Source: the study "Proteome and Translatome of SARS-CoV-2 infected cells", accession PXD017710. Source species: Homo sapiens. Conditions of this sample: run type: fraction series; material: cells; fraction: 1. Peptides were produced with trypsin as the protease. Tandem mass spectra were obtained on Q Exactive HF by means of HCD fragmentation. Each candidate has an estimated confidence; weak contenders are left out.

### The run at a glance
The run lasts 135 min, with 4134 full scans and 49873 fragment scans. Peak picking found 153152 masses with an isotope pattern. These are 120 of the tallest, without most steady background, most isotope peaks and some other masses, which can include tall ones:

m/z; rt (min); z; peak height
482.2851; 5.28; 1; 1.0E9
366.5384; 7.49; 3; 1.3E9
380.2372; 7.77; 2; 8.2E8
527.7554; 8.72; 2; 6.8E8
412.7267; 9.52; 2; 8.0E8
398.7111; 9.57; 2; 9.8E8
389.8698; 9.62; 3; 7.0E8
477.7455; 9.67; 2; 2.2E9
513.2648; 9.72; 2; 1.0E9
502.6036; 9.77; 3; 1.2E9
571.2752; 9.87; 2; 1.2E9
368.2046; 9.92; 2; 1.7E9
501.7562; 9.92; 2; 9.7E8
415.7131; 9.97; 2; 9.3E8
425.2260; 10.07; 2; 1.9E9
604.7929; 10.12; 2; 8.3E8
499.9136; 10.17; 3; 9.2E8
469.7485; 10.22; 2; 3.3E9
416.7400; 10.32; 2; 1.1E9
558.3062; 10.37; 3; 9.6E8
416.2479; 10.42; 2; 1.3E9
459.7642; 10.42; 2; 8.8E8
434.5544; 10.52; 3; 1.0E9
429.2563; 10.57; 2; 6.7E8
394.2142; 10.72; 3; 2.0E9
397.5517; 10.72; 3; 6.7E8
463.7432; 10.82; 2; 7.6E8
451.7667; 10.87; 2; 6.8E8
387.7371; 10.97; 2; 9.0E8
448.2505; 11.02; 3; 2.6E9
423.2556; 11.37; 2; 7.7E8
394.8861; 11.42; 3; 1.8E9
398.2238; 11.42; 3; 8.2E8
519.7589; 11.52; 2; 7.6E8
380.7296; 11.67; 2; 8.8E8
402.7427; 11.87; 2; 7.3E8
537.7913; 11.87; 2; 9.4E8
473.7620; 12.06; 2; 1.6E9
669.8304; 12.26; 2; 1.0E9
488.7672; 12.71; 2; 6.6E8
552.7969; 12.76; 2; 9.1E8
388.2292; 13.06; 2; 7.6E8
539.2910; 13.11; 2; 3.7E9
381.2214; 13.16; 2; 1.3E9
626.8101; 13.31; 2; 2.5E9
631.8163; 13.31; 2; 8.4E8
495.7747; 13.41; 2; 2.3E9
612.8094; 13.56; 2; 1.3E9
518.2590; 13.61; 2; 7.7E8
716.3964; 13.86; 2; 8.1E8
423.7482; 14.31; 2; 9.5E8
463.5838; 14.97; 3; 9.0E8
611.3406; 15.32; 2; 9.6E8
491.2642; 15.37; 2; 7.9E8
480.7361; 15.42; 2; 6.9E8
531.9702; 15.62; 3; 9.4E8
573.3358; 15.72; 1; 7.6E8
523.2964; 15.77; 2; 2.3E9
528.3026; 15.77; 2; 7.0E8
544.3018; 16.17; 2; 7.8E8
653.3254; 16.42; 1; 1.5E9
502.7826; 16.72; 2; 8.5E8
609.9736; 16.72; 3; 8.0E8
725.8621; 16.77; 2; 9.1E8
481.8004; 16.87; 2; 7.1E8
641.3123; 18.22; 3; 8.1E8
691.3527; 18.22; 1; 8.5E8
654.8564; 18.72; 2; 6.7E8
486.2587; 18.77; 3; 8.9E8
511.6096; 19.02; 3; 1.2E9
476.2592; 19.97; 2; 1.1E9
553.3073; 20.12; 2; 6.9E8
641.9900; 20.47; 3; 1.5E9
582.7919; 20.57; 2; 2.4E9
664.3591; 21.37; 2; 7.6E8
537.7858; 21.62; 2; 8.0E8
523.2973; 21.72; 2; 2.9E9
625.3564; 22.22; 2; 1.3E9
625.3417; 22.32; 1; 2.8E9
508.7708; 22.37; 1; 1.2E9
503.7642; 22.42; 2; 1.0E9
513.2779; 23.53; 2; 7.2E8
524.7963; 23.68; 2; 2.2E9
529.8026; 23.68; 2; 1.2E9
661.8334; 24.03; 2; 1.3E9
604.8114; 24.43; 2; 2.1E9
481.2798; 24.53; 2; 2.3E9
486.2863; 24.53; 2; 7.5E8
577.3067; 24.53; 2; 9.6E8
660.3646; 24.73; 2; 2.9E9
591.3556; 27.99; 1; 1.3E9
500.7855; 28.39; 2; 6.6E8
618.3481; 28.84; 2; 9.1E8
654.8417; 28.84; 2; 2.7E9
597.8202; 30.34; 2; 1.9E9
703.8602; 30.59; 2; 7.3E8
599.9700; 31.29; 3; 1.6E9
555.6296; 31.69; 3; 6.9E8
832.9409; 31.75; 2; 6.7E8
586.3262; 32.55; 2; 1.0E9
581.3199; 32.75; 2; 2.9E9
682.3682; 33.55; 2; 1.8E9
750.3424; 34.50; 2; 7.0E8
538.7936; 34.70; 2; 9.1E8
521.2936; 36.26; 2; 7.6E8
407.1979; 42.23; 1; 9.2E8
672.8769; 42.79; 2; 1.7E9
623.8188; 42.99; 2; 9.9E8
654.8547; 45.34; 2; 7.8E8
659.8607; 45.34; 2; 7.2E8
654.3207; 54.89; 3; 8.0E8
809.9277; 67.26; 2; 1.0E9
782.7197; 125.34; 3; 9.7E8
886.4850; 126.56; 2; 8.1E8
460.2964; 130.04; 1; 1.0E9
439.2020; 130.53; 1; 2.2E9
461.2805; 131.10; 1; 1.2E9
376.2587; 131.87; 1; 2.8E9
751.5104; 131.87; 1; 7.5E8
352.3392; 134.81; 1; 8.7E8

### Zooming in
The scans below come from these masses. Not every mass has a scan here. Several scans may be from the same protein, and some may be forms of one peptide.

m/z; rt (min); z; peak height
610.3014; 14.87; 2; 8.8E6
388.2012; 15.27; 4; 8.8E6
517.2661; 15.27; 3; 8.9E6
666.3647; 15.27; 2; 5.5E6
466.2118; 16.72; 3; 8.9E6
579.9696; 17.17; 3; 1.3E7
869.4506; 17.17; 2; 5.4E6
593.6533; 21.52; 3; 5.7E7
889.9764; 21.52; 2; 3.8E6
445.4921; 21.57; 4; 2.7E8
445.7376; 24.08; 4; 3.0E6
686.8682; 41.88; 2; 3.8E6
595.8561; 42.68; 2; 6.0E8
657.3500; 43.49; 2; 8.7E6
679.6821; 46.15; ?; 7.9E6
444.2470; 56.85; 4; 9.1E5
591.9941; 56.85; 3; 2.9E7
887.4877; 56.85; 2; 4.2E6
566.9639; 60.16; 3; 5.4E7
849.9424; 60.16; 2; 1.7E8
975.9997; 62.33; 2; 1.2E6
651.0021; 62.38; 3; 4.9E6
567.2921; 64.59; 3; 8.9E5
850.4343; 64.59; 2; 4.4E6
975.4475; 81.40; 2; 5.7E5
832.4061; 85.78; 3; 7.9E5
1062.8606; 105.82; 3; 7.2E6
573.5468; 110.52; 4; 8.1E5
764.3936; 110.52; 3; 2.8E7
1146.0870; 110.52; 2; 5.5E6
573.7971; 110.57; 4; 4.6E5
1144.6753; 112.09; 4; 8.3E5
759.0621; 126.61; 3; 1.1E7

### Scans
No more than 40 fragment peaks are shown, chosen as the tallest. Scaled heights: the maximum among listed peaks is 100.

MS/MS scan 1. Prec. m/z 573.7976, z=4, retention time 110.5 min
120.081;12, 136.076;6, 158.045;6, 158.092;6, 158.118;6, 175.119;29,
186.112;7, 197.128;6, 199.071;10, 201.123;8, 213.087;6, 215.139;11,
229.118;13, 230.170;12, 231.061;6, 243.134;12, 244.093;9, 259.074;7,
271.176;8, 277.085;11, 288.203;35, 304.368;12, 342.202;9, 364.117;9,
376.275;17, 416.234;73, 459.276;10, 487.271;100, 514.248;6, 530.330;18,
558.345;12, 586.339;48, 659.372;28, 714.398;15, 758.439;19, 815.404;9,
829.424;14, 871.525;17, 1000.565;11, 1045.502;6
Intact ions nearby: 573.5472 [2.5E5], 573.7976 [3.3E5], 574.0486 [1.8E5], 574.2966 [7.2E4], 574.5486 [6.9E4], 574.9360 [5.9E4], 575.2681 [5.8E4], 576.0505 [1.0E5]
Proposed sequence: (+229.16)-ADAVQDSEM(+15.99)VELVELEIR at M+1 - 0.99
What each peak is:
- y1-NH3+, 158.092
- y1+, 175.119
- internal VE-CO, 201.123
- internal EL-CO, 215.139
- internal VE, 229.118
- intact tag, 230.170
- internal EL, 243.134
- internal QD, 244.093
- internal EM(+15.99)-H2O, 259.074
- y2-NH3+, 271.176
- internal EM(+15.99), 277.085
- y2+, 288.203
- internal VEL, 342.202
- internal SEM(+15.99), 364.117
- b2+, 416.234
- a3+, 459.276
- b3+, 487.271
- y4+, 530.330
- a4+, 558.345
- b4+, 586.339
- y5+, 659.372
- b5+, 714.398
- y6+, 758.439
- b6+, 829.424
- y7+, 871.525
- y8+, 1000.565
- b8+, 1045.502

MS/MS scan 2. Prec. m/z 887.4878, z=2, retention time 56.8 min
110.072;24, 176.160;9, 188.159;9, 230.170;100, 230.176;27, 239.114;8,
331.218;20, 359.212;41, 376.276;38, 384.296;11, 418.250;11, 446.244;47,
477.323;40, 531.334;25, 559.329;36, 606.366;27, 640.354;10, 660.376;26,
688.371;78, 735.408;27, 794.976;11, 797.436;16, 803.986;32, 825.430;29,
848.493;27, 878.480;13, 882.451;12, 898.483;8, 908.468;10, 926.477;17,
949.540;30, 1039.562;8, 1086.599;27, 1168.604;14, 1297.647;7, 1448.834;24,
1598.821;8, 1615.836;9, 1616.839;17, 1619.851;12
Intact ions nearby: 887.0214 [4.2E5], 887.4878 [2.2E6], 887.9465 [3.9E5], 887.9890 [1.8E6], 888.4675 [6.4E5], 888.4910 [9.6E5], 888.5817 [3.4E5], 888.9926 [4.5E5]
Proposed sequence: (+229.16)-ESLEHTLEETK(+229.16) - 0.99
What each peak is:
- imm H, 110.072
- intact tag, 230.170
- internal HT, 239.114
- a1+, 331.218
- b1+, 359.212
- y1+, 376.276
- a2+, 418.250
- b2+, 446.244
- y2+, 477.323
- a3+, 531.334
- b3+, 559.329
- y3+, 606.366
- a4+, 660.376
- b4+, 688.371
- y4+, 735.408
- a5+, 797.436
- b5+, 825.430
- y5+, 848.493
- precursor-H2O++, 878.480
- a6+, 898.483
- b6-H2O+, 908.468
- b6+, 926.477
- y6+, 949.540
- b7+, 1039.562
- y7+, 1086.599
- b8+, 1168.604
- b9+, 1297.647

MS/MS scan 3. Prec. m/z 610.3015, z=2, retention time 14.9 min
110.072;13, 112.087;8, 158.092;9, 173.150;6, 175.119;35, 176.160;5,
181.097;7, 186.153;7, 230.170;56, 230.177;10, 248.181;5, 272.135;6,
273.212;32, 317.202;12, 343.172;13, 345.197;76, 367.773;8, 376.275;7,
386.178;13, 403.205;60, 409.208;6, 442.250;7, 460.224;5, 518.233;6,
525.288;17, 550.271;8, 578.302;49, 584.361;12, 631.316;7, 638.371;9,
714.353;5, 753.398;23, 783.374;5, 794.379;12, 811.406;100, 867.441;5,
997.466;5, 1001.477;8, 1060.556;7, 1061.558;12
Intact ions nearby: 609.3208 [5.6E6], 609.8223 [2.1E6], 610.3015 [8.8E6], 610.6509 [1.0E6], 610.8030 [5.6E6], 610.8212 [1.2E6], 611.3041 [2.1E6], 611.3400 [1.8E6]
Proposed sequence: (+229.16)-DPM(+15.99)IDNNR - 0.99
What each peak is:
- imm R-NH3, 112.087
- y1-NH3+, 158.092
- y1+, 175.119
- intact tag, 230.170
- y2-NH3+, 272.135
- a1+, 317.202
- b1+, 345.197
- y3-NH3+, 386.178
- y3+, 403.205
- b2+, 442.250
- y4+, 518.233
- b3-CH4SO+, 525.288
- precursor-CH4SO++, 578.302
- y5+, 631.316
- b4-CH4SO+, 638.371
- y6-CH4SO+, 714.353
- b5-CH4SO+, 753.398
- y7-CH4SO+, 811.406
- b6-CH4SO+, 867.441

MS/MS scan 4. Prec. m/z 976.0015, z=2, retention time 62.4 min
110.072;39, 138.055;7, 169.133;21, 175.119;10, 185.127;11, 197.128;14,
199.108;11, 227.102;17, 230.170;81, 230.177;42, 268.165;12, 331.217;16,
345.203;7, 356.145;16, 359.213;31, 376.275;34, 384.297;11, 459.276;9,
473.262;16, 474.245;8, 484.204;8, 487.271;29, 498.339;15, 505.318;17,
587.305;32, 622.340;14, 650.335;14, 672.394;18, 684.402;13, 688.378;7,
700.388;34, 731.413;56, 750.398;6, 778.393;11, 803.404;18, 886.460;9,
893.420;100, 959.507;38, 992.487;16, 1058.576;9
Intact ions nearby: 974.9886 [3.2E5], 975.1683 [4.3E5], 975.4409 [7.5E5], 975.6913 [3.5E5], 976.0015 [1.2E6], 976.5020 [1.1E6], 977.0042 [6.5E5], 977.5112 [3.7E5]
Proposed sequence: (+229.16)-EQYQDVPMPEEK(+229.16) - 0.99
What each peak is:
- internal VP-CO, 169.133
- internal VP, 197.128
- internal PE-CO, 199.108
- internal PE, 227.102
- intact tag, 230.170
- a1+, 331.217
- internal PEE, 356.145
- b1+, 359.213
- y1+, 376.275
- a2+, 459.276
- b2+, 487.271
- y2+, 505.318
- y8++, 587.305
- a3+, 622.340
- b3+, 650.335
- y4+, 731.413
- a4+, 750.398
- b4+, 778.393
- b5+, 893.420
- y6+, 959.507
- b6+, 992.487
- y7+, 1058.576

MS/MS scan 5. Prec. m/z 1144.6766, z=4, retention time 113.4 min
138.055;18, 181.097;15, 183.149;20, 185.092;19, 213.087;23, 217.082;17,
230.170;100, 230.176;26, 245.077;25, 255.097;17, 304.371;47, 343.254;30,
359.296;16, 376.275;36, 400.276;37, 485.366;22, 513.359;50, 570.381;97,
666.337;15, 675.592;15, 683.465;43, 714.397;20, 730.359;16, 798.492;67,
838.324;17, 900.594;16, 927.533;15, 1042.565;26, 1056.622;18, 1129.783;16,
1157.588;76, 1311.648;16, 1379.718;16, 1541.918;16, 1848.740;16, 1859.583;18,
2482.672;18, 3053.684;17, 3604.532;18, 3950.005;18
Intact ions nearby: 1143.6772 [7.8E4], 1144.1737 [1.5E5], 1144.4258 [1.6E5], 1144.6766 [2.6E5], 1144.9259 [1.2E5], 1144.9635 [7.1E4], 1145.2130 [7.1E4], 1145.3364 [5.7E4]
Proposed sequence: unassigned

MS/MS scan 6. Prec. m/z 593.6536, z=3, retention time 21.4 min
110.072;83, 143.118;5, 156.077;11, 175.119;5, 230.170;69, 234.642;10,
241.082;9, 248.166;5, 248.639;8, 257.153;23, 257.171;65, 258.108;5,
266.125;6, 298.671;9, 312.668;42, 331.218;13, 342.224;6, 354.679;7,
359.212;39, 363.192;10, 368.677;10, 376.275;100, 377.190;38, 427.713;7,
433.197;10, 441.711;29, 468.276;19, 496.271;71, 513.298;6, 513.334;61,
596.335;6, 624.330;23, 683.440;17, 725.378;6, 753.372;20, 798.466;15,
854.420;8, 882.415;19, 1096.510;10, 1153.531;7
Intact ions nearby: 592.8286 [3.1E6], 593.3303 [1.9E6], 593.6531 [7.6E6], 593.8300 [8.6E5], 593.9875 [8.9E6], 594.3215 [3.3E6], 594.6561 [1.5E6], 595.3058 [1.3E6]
Proposed sequence: (+229.16)-EHQEEVDGLHK(+229.16) - 0.99
What each peak is:
- imm H, 110.072
- intact tag, 230.170
- b2++, 248.639
- y2++, 257.171
- internal QE, 258.108
- internal HQ, 266.125
- b3++, 312.668
- a1+, 331.218
- y4++, 342.224
- b1+, 359.212
- b4-NH3++, 368.677
- y1+, 376.275
- b4++, 377.190
- b5-NH3++, 433.197
- b5++, 441.711
- a2+, 468.276
- b2+, 496.271
- y2+, 513.334
- a3+, 596.335
- b3+, 624.330
- y4+, 683.440
- a4+, 725.378
- b4+, 753.372
- y5+, 798.466
- a5+, 854.420
- b5+, 882.415
- b7+, 1096.510
- b8+, 1153.531

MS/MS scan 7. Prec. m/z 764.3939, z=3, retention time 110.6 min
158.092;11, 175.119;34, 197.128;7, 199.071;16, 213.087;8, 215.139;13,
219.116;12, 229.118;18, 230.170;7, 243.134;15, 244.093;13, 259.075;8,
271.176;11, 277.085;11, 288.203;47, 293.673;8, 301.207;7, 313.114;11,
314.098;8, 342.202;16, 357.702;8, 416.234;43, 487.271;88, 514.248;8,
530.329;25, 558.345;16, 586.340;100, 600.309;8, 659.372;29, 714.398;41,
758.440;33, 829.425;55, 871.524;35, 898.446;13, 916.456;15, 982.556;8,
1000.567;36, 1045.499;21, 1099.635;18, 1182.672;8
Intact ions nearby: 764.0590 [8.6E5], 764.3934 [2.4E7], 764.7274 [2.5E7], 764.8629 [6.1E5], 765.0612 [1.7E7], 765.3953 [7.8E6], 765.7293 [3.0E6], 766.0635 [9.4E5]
Proposed sequence: (+229.16)-ADAVQDSEM(+15.99)VELVELEIR - 0.99
What each peak is:
- y1-NH3+, 158.092
- y1+, 175.119
- internal EL-CO, 215.139
- internal VE, 229.118
- intact tag, 230.170
- internal EL, 243.134
- internal QD, 244.093
- internal EM(+15.99)-H2O, 259.075
- y2-NH3+, 271.176
- internal EM(+15.99), 277.085
- y2+, 288.203
- b1+, 301.207
- internal VEL, 342.202
- b2+, 416.234
- b3+, 487.271
- y4+, 530.329
- a4+, 558.345
- b4+, 586.340
- y5+, 659.372
- b5+, 714.398
- y6+, 758.440
- b6+, 829.425
- y7+, 871.524
- b7-H2O+, 898.446
- b7+, 916.456
- y8-H2O+, 982.556
- y8+, 1000.567
- b8+, 1045.499
- y9+, 1099.635
- y10-CH4SO+, 1182.672

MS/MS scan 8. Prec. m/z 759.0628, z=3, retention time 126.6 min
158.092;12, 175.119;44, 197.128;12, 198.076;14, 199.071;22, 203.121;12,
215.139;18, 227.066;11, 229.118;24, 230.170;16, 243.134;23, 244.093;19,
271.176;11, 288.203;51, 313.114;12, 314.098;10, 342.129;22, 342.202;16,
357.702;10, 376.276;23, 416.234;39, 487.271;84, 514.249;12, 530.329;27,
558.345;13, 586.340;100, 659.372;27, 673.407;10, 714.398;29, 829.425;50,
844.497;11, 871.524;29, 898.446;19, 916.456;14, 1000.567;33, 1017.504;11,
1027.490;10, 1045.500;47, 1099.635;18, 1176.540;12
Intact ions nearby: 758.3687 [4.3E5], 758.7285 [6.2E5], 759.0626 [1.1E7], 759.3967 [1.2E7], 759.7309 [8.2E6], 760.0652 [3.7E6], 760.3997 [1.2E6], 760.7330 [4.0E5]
Compared with scan 7, the neutral mass is about 15.99 Da lighter. Recurring here: scan 7's b8+, y1+, y2+, y4+, y5+, y7+, y8+ and y9+.
Proposed sequence: (+229.16)-ADAVQDSEMVELVELEIR - 0.99
What each peak is:
- y1-NH3+, 158.092
- y1+, 175.119
- internal EL-CO, 215.139
- internal VE, 229.118
- intact tag, 230.170
- internal EL, 243.134
- internal QD, 244.093
- y2-NH3+, 271.176
- y2+, 288.203
- internal VEL, 342.202
- b2+, 416.234
- b3+, 487.271
- y4+, 530.329
- a4+, 558.345
- b4+, 586.340
- y5+, 659.372
- b5+, 714.398
- b6+, 829.425
- y7+, 871.524
- b7-H2O+, 898.446
- b7+, 916.456
- y8+, 1000.567
- a8+, 1017.504
- b8-H2O+, 1027.490
- b8+, 1045.500
- y9+, 1099.635
- b9+, 1176.540

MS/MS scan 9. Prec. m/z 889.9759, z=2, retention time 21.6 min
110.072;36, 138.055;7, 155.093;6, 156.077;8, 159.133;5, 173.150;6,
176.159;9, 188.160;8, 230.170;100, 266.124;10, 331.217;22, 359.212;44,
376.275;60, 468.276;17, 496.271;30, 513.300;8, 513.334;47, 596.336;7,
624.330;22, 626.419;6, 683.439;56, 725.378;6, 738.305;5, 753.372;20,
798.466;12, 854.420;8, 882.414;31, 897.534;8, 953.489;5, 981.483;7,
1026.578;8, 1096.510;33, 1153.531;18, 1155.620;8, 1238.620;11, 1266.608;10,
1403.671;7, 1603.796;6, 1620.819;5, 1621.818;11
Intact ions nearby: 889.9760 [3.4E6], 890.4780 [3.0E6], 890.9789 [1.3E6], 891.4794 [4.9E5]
The same neutral mass as scan 6, at another charge and at about the same time. Recurring here: that scan's b4+, b5+, b7+, b8+, y1+, y2+, y4+ and y5+.
Proposed sequence: (+229.16)-EHQEEVDGLHK(+229.16) - 0.99
What each peak is:
- imm H, 110.072
- intact tag, 230.170
- internal HQ, 266.124
- a1+, 331.217
- b1+, 359.212
- y1+, 376.275
- a2+, 468.276
- b2+, 496.271
- y2+, 513.334
- a3+, 596.336
- b3+, 624.330
- y3+, 626.419
- y4+, 683.439
- a4+, 725.378
- b4+, 753.372
- y5+, 798.466
- a5+, 854.420
- b5+, 882.414
- y6+, 897.534
- a6+, 953.489
- b6+, 981.483
- y7+, 1026.578
- b7+, 1096.510
- b8+, 1153.531
- y8+, 1155.620
- a9+, 1238.620
- b9+, 1266.608
- b10+, 1403.671

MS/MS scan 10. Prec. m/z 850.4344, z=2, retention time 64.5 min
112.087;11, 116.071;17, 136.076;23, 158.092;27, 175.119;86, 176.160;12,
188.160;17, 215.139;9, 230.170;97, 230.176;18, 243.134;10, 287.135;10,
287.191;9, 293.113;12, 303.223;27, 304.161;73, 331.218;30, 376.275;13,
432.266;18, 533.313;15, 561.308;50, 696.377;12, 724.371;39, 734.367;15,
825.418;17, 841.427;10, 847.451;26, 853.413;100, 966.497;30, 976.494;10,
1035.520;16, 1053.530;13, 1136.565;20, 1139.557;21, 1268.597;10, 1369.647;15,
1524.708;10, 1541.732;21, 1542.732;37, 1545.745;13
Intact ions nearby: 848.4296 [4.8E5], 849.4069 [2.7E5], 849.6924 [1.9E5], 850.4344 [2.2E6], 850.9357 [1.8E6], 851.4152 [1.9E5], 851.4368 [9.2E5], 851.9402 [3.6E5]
Proposed sequence: (+229.16)-TTEYQ(+0.98)LSTLEER - 0.99
What each peak is:
- imm R-NH3, 112.087
- imm Y, 136.076
- y1-NH3+, 158.092
- y1+, 175.119
- internal TL, 215.139
- intact tag, 230.170
- internal Q(+0.98)L, 243.134
- y2-NH3+, 287.135
- internal EY, 293.113
- a1+, 303.223
- y2+, 304.161
- b1+, 331.218
- b2+, 432.266
- a3+, 533.313
- b3+, 561.308
- a4+, 696.377
- b4+, 724.371
- y6+, 734.367
- a5+, 825.418
- precursor-H2O++, 841.427
- y7+, 847.451
- b5+, 853.413
- b6+, 966.497
- y8+, 976.494
- b7-H2O+, 1035.520
- b7+, 1053.530
- b8-H2O+, 1136.565
- y9+, 1139.557
- y10+, 1268.597
- y11+, 1369.647

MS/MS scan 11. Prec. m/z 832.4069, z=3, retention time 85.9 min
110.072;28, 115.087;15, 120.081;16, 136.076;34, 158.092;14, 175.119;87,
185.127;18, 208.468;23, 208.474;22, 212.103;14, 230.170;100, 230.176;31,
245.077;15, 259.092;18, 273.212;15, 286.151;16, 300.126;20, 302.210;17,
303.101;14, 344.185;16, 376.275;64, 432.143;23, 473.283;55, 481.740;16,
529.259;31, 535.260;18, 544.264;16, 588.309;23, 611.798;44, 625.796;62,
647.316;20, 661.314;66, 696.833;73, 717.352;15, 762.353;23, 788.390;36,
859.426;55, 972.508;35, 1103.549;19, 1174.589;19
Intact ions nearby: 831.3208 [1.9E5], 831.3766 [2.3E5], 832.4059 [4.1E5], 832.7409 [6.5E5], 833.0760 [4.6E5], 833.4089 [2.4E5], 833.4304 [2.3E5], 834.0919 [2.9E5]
Proposed sequence: (+229.16)-ADRDESSPYAAMLAAQ(+0.98)DVAQR - 0.99
What each peak is:
- imm Y, 136.076
- y1-NH3+, 158.092
- y1+, 175.119
- internal LA, 185.127
- intact tag, 230.170
- internal DE, 245.077
- a1+, 273.212
- y2-NH3+, 286.151
- b4++, 344.185
- y4+, 473.283
- b8-H2O++, 535.260
- b8++, 544.264
- y5+, 588.309
- b9++, 625.796
- b10++, 661.314
- b11++, 696.833
- y6+, 717.352
- b12++, 762.353
- y7+, 788.390
- y8+, 859.426
- y9+, 972.508
- y10+, 1103.549
- y11+, 1174.589

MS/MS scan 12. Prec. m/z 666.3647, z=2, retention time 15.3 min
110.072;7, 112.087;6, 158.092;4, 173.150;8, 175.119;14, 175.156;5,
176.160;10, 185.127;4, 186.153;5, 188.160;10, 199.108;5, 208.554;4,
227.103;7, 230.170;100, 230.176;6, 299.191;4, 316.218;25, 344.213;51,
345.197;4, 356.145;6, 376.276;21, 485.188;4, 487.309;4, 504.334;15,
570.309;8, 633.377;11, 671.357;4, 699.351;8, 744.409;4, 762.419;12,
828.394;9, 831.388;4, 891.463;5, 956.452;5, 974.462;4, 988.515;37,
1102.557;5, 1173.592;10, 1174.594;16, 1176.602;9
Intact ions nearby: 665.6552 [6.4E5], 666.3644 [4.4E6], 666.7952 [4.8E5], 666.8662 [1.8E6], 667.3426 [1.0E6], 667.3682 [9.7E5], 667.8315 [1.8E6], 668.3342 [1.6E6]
Proposed sequence: (+229.16)-NPEEEQK(+229.16) - 0.99
What each peak is:
- internal PE-CO, 199.108
- internal PE, 227.103
- intact tag, 230.170
- a1+, 316.218
- b1+, 344.213
- internal PEE, 356.145
- y1+, 376.276
- internal PEEE, 485.188
- y2-NH3+, 487.309
- y2+, 504.334
- b3+, 570.309
- y3+, 633.377
- a4+, 671.357
- b4+, 699.351
- y4-H2O+, 744.409
- y4+, 762.419
- b5+, 828.394
- y5+, 891.463
- b6+, 956.452
- y6+, 988.515

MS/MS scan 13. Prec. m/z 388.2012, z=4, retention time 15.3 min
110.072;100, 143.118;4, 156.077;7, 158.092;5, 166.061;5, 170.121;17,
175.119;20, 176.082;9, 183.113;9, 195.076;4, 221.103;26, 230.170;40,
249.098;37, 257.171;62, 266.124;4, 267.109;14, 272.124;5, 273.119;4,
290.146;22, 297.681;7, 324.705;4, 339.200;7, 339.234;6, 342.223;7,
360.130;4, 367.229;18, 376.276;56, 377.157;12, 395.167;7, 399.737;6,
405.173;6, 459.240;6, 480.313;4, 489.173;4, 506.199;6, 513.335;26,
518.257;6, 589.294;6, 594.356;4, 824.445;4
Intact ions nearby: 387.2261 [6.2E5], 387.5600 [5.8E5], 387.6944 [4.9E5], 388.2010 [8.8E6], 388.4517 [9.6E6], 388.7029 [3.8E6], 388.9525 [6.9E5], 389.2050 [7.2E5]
Compared with scan 9, the neutral mass is about 229.16 Da lighter. Shared peaks include that scan's y1+ and y2+. Shifted by that mass: that scan's b2+ to 267.109, b3+ to 395.167.
Proposed sequence: EHQEEVDGLHK(+229.16) - 0.99
What each peak is:
- imm H, 110.072
- intact tag, 230.170
- b2-H2O+, 249.098
- y2++, 257.171
- internal HQ, 266.124
- b2+, 267.109
- internal VDG, 272.124
- y4++, 342.223
- y1+, 376.276
- b3-H2O+, 377.157
- b3+, 395.167
- y5++, 399.737
- b4-H2O+, 506.199
- y2+, 513.335

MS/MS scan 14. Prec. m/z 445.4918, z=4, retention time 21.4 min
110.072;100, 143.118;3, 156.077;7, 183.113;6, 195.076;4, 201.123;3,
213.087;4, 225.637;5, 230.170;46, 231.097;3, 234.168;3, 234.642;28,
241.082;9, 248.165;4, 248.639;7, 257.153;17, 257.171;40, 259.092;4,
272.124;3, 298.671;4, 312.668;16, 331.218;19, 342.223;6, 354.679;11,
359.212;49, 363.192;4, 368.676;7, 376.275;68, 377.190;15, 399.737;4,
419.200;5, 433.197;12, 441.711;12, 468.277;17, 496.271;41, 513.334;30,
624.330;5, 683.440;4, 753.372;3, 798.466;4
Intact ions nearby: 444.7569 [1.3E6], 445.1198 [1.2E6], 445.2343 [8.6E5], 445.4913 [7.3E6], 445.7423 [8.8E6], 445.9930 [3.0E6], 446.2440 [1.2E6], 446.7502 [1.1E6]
The same neutral mass as scan 9, in a different charge state and at about the same time. Recurring here: that scan's b1+, b2+, b3+, b4+, y1+, y2+, y4+ and y5+.
Proposed sequence: (+229.16)-EHQEEVDGLHK(+229.16) - 0.99
What each peak is:
- imm H, 110.072
- intact tag, 230.170
- internal EE-CO, 231.097
- internal EE-H2O, 241.082
- b2++, 248.639
- y2++, 257.171
- internal EE, 259.092
- internal VDG, 272.124
- b3++, 312.668
- a1+, 331.218
- y4++, 342.223
- b1+, 359.212
- b4-NH3++, 368.676
- y1+, 376.275
- b4++, 377.190
- y5++, 399.737
- b5-NH3++, 433.197
- b5++, 441.711
- a2+, 468.277
- b2+, 496.271
- y2+, 513.334
- b3+, 624.330
- y4+, 683.440
- b4+, 753.372
- y5+, 798.466

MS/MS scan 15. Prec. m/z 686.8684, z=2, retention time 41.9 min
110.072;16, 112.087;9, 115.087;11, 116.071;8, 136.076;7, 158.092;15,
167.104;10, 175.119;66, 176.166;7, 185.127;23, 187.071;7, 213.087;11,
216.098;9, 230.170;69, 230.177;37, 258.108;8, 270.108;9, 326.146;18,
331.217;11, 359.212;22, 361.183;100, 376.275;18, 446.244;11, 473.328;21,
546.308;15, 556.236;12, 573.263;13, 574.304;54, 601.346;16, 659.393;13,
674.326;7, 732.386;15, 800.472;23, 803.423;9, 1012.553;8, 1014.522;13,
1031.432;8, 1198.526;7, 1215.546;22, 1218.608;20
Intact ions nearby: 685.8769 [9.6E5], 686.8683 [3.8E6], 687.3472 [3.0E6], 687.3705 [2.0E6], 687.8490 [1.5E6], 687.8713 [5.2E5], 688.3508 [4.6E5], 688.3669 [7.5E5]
Proposed sequence: (+229.16)-ESQLLPDGER - 0.99
What each peak is:
- imm R-NH3, 112.087
- y1-NH3+, 158.092
- y1+, 175.119
- internal GE, 187.071
- internal PD, 213.087
- internal SQ, 216.098
- intact tag, 230.170
- internal PDG, 270.108
- a1+, 331.217
- b1+, 359.212
- y3+, 361.183
- b2+, 446.244
- a3+, 546.308
- y5-NH3+, 556.236
- y5+, 573.263
- b3+, 574.304
- b5+, 800.472
- b7+, 1012.553
- y9+, 1014.522

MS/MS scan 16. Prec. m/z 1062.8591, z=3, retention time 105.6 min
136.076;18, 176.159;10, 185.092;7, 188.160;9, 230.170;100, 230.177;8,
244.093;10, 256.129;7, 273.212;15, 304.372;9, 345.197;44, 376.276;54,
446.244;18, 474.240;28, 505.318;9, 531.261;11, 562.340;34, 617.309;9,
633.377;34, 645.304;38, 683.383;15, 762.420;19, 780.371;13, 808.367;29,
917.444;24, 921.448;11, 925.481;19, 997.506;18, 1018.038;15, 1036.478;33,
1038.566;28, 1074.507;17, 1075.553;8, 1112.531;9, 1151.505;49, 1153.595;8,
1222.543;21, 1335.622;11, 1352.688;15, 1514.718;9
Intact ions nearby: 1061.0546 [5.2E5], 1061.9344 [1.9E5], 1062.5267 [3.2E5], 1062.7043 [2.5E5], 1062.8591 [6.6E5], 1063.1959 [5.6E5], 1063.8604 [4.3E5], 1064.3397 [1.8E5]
Proposed sequence: no confident match

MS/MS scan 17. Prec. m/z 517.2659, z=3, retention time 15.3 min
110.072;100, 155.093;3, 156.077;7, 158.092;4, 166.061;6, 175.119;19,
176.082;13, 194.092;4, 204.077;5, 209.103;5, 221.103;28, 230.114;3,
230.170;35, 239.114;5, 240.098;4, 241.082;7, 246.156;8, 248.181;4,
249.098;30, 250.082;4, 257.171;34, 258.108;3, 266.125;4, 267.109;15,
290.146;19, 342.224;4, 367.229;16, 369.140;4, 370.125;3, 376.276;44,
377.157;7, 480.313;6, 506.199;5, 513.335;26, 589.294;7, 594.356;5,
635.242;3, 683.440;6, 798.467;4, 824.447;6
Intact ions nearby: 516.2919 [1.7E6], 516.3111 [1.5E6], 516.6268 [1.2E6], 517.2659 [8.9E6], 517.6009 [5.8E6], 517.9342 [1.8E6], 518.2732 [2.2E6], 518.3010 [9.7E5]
Same neutral mass as scan 13, at another charge and at about the same time. The peaks in common include that scan's b2+, y1+, y2+, y2++ and y4++.
Proposed sequence: EHQEEVDGLHK(+229.16) - 0.99
What each peak is:
- imm H, 110.072
- internal QE-CO, 230.114
- intact tag, 230.170
- a2+, 239.114
- internal QE-H2O, 240.098
- b2-H2O+, 249.098
- y2++, 257.171
- internal QE, 258.108
- internal HQ, 266.125
- b2+, 267.109
- y4++, 342.224
- y1+, 376.276
- b3-H2O+, 377.157
- b4-H2O+, 506.199
- y2+, 513.335
- b5-H2O+, 635.242
- y4+, 683.440
- y5+, 798.467

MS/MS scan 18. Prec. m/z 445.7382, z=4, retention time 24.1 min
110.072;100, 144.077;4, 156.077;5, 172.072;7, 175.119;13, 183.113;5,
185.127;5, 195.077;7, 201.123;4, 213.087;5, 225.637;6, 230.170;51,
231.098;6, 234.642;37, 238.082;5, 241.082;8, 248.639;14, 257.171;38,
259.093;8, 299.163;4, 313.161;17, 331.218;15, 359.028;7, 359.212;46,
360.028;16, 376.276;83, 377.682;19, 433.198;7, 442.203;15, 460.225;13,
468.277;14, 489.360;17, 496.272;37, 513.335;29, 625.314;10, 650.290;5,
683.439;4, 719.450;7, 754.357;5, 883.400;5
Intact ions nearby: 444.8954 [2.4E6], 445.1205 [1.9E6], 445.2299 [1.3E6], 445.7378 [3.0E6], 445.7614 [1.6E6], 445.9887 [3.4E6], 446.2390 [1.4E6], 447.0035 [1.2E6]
Against scan 6, the neutral mass is about 0.98 Da heavier. The peaks in common include that scan's b1+, b2+, b2++, y1+, y2+, y2++ and y4+. Moved by the same mass, divided by the ion's charge: that scan's b3+ to 625.314, b3++ to 313.161, b4+ to 754.357, b4++ to 377.682, b5+ to 883.400.
Proposed sequence: (+229.16)-EHQ(+0.98)EEVDGLHK(+229.16) - 0.99
What each peak is:
- imm H, 110.072
- intact tag, 230.170
- internal Q(+0.98)E-CO, 231.098
- internal Q(+0.98)E-H2O, 241.082
- b2++, 248.639
- y2++, 257.171
- internal Q(+0.98)E, 259.093
- b3++, 313.161
- a1+, 331.218
- b1+, 359.212
- y1+, 376.276
- b4++, 377.682
- b5-H2O++, 433.198
- b5++, 442.203
- a2+, 468.277
- b2+, 496.272
- y2+, 513.335
- b3+, 625.314
- y4+, 683.439
- b4+, 754.357
- b5+, 883.400

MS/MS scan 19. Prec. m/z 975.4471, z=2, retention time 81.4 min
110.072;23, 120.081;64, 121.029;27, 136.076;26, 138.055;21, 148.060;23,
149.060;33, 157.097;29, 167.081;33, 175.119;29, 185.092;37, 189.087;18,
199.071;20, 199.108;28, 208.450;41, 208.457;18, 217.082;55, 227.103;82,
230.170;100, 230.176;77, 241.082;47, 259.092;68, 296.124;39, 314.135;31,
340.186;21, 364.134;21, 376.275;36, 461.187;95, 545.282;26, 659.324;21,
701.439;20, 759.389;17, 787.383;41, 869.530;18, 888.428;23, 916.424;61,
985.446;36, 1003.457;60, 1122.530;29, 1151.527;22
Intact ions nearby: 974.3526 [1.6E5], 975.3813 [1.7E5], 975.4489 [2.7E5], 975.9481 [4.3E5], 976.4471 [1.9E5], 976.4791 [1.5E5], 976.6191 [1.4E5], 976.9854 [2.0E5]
Proposed sequence: (+229.16)-EGEGGQESFPELPSEE - 0.99
What each peak is:
- imm F, 120.081
- y1+, 148.060
- intact tag, 230.170
- y2-H2O+, 259.092
- internal PSE-H2O, 296.124
- internal PSE, 314.135
- internal PEL, 340.186
- y3+, 364.134
- y4+, 461.187
- b3+, 545.282
- b5+, 659.324
- a6+, 759.389
- b6+, 787.383
- a7+, 888.428
- b7+, 916.424
- b8-H2O+, 985.446
- b8+, 1003.457

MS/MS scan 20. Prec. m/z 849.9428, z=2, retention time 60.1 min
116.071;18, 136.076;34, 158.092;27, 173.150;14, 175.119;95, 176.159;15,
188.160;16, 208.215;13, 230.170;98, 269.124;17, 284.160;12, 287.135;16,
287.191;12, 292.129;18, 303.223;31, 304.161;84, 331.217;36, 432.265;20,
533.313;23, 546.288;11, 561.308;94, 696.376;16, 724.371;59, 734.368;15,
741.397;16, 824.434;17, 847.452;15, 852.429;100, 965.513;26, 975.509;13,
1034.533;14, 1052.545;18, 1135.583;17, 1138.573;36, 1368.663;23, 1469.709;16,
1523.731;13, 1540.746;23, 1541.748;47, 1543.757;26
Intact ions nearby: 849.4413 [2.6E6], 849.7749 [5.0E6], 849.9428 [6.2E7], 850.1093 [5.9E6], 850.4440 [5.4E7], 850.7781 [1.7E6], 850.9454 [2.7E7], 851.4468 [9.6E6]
Relative to scan 10, this peptide measures about 0.98 Da lighter. Shared peaks include that scan's b1+, b2+, b3+, b4+, y1+, y2+, y6+ and y7+. Moved by the same mass: scan 10's b5+ to 852.429, b6+ to 965.513, b7+ to 1052.545, y8+ to 975.509, y9+ to 1138.573.
Proposed sequence: (+229.16)-TTEYQLSTLEER - 0.99
What each peak is:
- imm Y, 136.076
- y1-NH3+, 158.092
- y1+, 175.119
- intact tag, 230.170
- y2-NH3+, 287.135
- internal YQ, 292.129
- a1+, 303.223
- y2+, 304.161
- b1+, 331.217
- b2+, 432.265
- a3+, 533.313
- y4+, 546.288
- b3+, 561.308
- a4+, 696.376
- b4+, 724.371
- y6+, 734.368
- a5+, 824.434
- y7+, 847.452
- b5+, 852.429
- b6+, 965.513
- y8+, 975.509
- b7-H2O+, 1034.533
- b7+, 1052.545
- b8-H2O+, 1135.583
- y9+, 1138.573
- y11+, 1368.663

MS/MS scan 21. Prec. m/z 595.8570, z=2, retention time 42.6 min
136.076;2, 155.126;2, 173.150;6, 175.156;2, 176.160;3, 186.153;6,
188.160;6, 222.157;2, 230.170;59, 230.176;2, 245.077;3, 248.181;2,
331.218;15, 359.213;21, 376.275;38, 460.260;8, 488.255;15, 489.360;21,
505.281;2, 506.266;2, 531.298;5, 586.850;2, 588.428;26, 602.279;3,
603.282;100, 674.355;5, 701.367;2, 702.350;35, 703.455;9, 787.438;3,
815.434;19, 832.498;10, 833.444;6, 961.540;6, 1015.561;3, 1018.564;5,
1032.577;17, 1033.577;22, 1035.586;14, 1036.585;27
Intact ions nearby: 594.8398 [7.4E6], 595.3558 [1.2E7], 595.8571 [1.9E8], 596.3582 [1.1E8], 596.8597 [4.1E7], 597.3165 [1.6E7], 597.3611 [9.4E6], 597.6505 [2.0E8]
Proposed sequence: unidentified

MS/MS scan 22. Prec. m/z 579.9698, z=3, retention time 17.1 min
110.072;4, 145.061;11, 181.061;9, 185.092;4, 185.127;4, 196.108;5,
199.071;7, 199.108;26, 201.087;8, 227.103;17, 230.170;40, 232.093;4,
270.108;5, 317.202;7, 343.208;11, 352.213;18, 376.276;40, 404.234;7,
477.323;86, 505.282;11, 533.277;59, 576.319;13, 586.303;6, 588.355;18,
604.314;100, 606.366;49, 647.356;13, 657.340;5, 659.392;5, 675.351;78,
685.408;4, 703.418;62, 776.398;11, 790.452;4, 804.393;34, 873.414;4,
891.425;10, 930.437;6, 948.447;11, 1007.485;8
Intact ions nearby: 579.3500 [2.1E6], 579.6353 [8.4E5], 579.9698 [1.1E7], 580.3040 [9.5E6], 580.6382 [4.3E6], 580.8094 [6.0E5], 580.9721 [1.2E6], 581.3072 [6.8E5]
Proposed sequence: (+229.16)-SSEAAESGSPETK(+229.16) - 0.99
What each peak is:
- internal SG, 145.061
- internal SP, 185.092
- internal PE-CO, 199.108
- internal EA, 201.087
- internal PE, 227.103
- intact tag, 230.170
- internal SGS, 232.093
- b1+, 317.202
- y4-H2O++, 343.208
- y4++, 352.213
- y1+, 376.276
- b2+, 404.234
- y2+, 477.323
- a3+, 505.282
- b3+, 533.277
- a4+, 576.319
- b4-H2O+, 586.303
- y3-H2O+, 588.355
- b4+, 604.314
- y3+, 606.366
- a5+, 647.356
- b5-H2O+, 657.340
- b5+, 675.351
- y4-H2O+, 685.408
- y4+, 703.418
- a6+, 776.398
- y5+, 790.452
- b6+, 804.393
- b7-H2O+, 873.414
- b7+, 891.425
- b8-H2O+, 930.437
- b8+, 948.447

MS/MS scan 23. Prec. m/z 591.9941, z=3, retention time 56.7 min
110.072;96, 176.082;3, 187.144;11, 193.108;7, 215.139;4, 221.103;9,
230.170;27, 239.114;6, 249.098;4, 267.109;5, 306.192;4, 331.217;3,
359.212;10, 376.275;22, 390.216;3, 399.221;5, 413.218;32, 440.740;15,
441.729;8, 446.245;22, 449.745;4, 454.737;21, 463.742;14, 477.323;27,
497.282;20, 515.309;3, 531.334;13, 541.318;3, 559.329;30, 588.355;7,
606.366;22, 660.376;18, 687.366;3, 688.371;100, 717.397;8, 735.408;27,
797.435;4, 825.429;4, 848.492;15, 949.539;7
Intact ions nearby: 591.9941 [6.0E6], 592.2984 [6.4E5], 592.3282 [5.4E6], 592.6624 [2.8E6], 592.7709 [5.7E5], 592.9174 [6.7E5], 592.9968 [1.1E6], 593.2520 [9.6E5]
Same neutral mass as scan 2, at another charge and at about the same time. Shared peaks include scan 2's b4+, b5+, y1+, y2+, y3+, y4+, y5+ and y6+.
Proposed sequence: (+229.16)-ESLEHTLEETK(+229.16) - 0.99
What each peak is:
- imm H, 110.072
- internal TL-CO, 187.144
- internal TL, 215.139
- internal HT-H2O, 221.103
- intact tag, 230.170
- internal HT, 239.114
- internal EH-H2O, 249.098
- internal EH, 267.109
- a1+, 331.217
- b1+, 359.212
- y1+, 376.275
- b5++, 413.218
- b2+, 446.245
- b6-H2O++, 454.737
- b6++, 463.742
- y2+, 477.323
- a3+, 531.334
- b3-H2O+, 541.318
- b3+, 559.329
- y3-H2O+, 588.355
- y3+, 606.366
- a4+, 660.376
- b4+, 688.371
- y4-H2O+, 717.397
- y4+, 735.408
- a5+, 797.435
- b5+, 825.429
- y5+, 848.492
- y6+, 949.539

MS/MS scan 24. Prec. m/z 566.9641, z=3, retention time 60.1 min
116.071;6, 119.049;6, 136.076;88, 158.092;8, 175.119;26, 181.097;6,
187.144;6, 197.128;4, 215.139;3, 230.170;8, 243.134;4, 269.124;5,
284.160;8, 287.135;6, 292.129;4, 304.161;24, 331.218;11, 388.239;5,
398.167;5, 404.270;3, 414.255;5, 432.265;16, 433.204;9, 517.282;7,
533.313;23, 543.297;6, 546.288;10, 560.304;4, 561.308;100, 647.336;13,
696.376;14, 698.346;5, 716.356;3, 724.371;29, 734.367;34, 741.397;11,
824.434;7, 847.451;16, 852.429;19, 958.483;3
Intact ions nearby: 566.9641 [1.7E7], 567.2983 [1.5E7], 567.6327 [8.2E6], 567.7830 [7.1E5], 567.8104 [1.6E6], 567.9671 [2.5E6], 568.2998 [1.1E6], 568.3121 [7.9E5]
The same neutral mass as scan 20, at another charge and at about the same time. Shared peaks include that scan's b3+, b4+, b5+, y1+, y2+, y4+, y6+ and y7+.
Proposed sequence: (+229.16)-TTEYQLSTLEER - 0.99
What each peak is:
- imm Y, 136.076
- y1-NH3+, 158.092
- y1+, 175.119
- internal TL-CO, 187.144
- internal TL-H2O, 197.128
- internal TL, 215.139
- intact tag, 230.170
- internal LE, 243.134
- y2-NH3+, 287.135
- internal YQ, 292.129
- y2+, 304.161
- b1+, 331.218
- a2+, 404.270
- b2-H2O+, 414.255
- b2+, 432.265
- y3+, 433.204
- a3+, 533.313
- b3-H2O+, 543.297
- y4+, 546.288
- b3+, 561.308
- y5+, 647.336
- a4+, 696.376
- y6-H2O+, 716.356
- b4+, 724.371
- y6+, 734.367
- a5+, 824.434
- y7+, 847.451
- b5+, 852.429
- y8-NH3+, 958.483

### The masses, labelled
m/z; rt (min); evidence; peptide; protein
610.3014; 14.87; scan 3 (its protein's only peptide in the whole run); (+229.16)-DPM(+15.99)IDNNR; PRMT5 (rests on one peptide)
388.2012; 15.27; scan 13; EHQEEVDGLHK(+229.16); KRT20 (or a close relative)
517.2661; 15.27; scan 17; EHQEEVDGLHK(+229.16); KRT20 (or a close relative)
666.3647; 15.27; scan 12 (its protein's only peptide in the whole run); (+229.16)-NPEEEQK(+229.16); KALRN (rests on one peptide)
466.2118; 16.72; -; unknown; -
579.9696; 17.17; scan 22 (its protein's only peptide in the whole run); (+229.16)-SSEAAESGSPETK(+229.16); MRPS22 (rests on one peptide)
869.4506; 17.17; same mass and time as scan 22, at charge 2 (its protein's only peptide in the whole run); (+229.16)-SSEAAESGSPETK(+229.16); MRPS22 (rests on one peptide)
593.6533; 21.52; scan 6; (+229.16)-EHQEEVDGLHK(+229.16); KRT20 (or a close relative)
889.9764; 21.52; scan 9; (+229.16)-EHQEEVDGLHK(+229.16); KRT20 (or a close relative)
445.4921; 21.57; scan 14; (+229.16)-EHQEEVDGLHK(+229.16); KRT20 (or a close relative)
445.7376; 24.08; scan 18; (+229.16)-EHQ(+0.98)EEVDGLHK(+229.16); KRT20 (or a close relative)
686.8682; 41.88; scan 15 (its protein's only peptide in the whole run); (+229.16)-ESQLLPDGER; MIDEAS (rests on one peptide)
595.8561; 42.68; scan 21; unknown; -
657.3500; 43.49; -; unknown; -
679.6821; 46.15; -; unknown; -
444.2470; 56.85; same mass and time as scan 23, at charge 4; (+229.16)-ESLEHTLEETK(+229.16); KRT20 (or a close relative)
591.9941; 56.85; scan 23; (+229.16)-ESLEHTLEETK(+229.16); KRT20 (or a close relative)
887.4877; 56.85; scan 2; (+229.16)-ESLEHTLEETK(+229.16); KRT20 (or a close relative)
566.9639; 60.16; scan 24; (+229.16)-TTEYQLSTLEER; KRT20 (or a close relative)
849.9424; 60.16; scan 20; (+229.16)-TTEYQLSTLEER; KRT20 (or a close relative)
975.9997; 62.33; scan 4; (+229.16)-EQYQDVPMPEEK(+229.16); PKP2
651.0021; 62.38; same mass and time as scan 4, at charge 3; (+229.16)-EQYQDVPMPEEK(+229.16); PKP2
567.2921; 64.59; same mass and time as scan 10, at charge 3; (+229.16)-TTEYQ(+0.98)LSTLEER; KRT20 (or a close relative)
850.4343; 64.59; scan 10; (+229.16)-TTEYQ(+0.98)LSTLEER; KRT20 (or a close relative)
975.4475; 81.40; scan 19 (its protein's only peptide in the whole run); (+229.16)-EGEGGQESFPELPSEE; NIBAN1 (rests on one peptide)
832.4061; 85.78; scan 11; (+229.16)-ADRDESSPYAAMLAAQ(+0.98)DVAQR; RPS14
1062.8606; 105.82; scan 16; unknown; -
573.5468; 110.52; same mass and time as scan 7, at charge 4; (+229.16)-ADAVQDSEM(+15.99)VELVELEIR; TUFM
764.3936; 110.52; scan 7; (+229.16)-ADAVQDSEM(+15.99)VELVELEIR; TUFM
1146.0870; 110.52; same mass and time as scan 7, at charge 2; (+229.16)-ADAVQDSEM(+15.99)VELVELEIR; TUFM
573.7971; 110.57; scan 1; (+229.16)-ADAVQDSEM(+15.99)VELVELEIR at M+1; TUFM
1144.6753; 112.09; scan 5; unknown; -
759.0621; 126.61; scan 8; (+229.16)-ADAVQDSEMVELVELEIR; TUFM

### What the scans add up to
- Scans 2, 6, 9, 10, 13, 14, 17, 18, 20, 23 and 24: 3 peptides of Keratin, type I cytoskeletal 20 (KRT20, P35900). These scans cover residues 207-217, 308-318 and 381-392 of its 424 residues.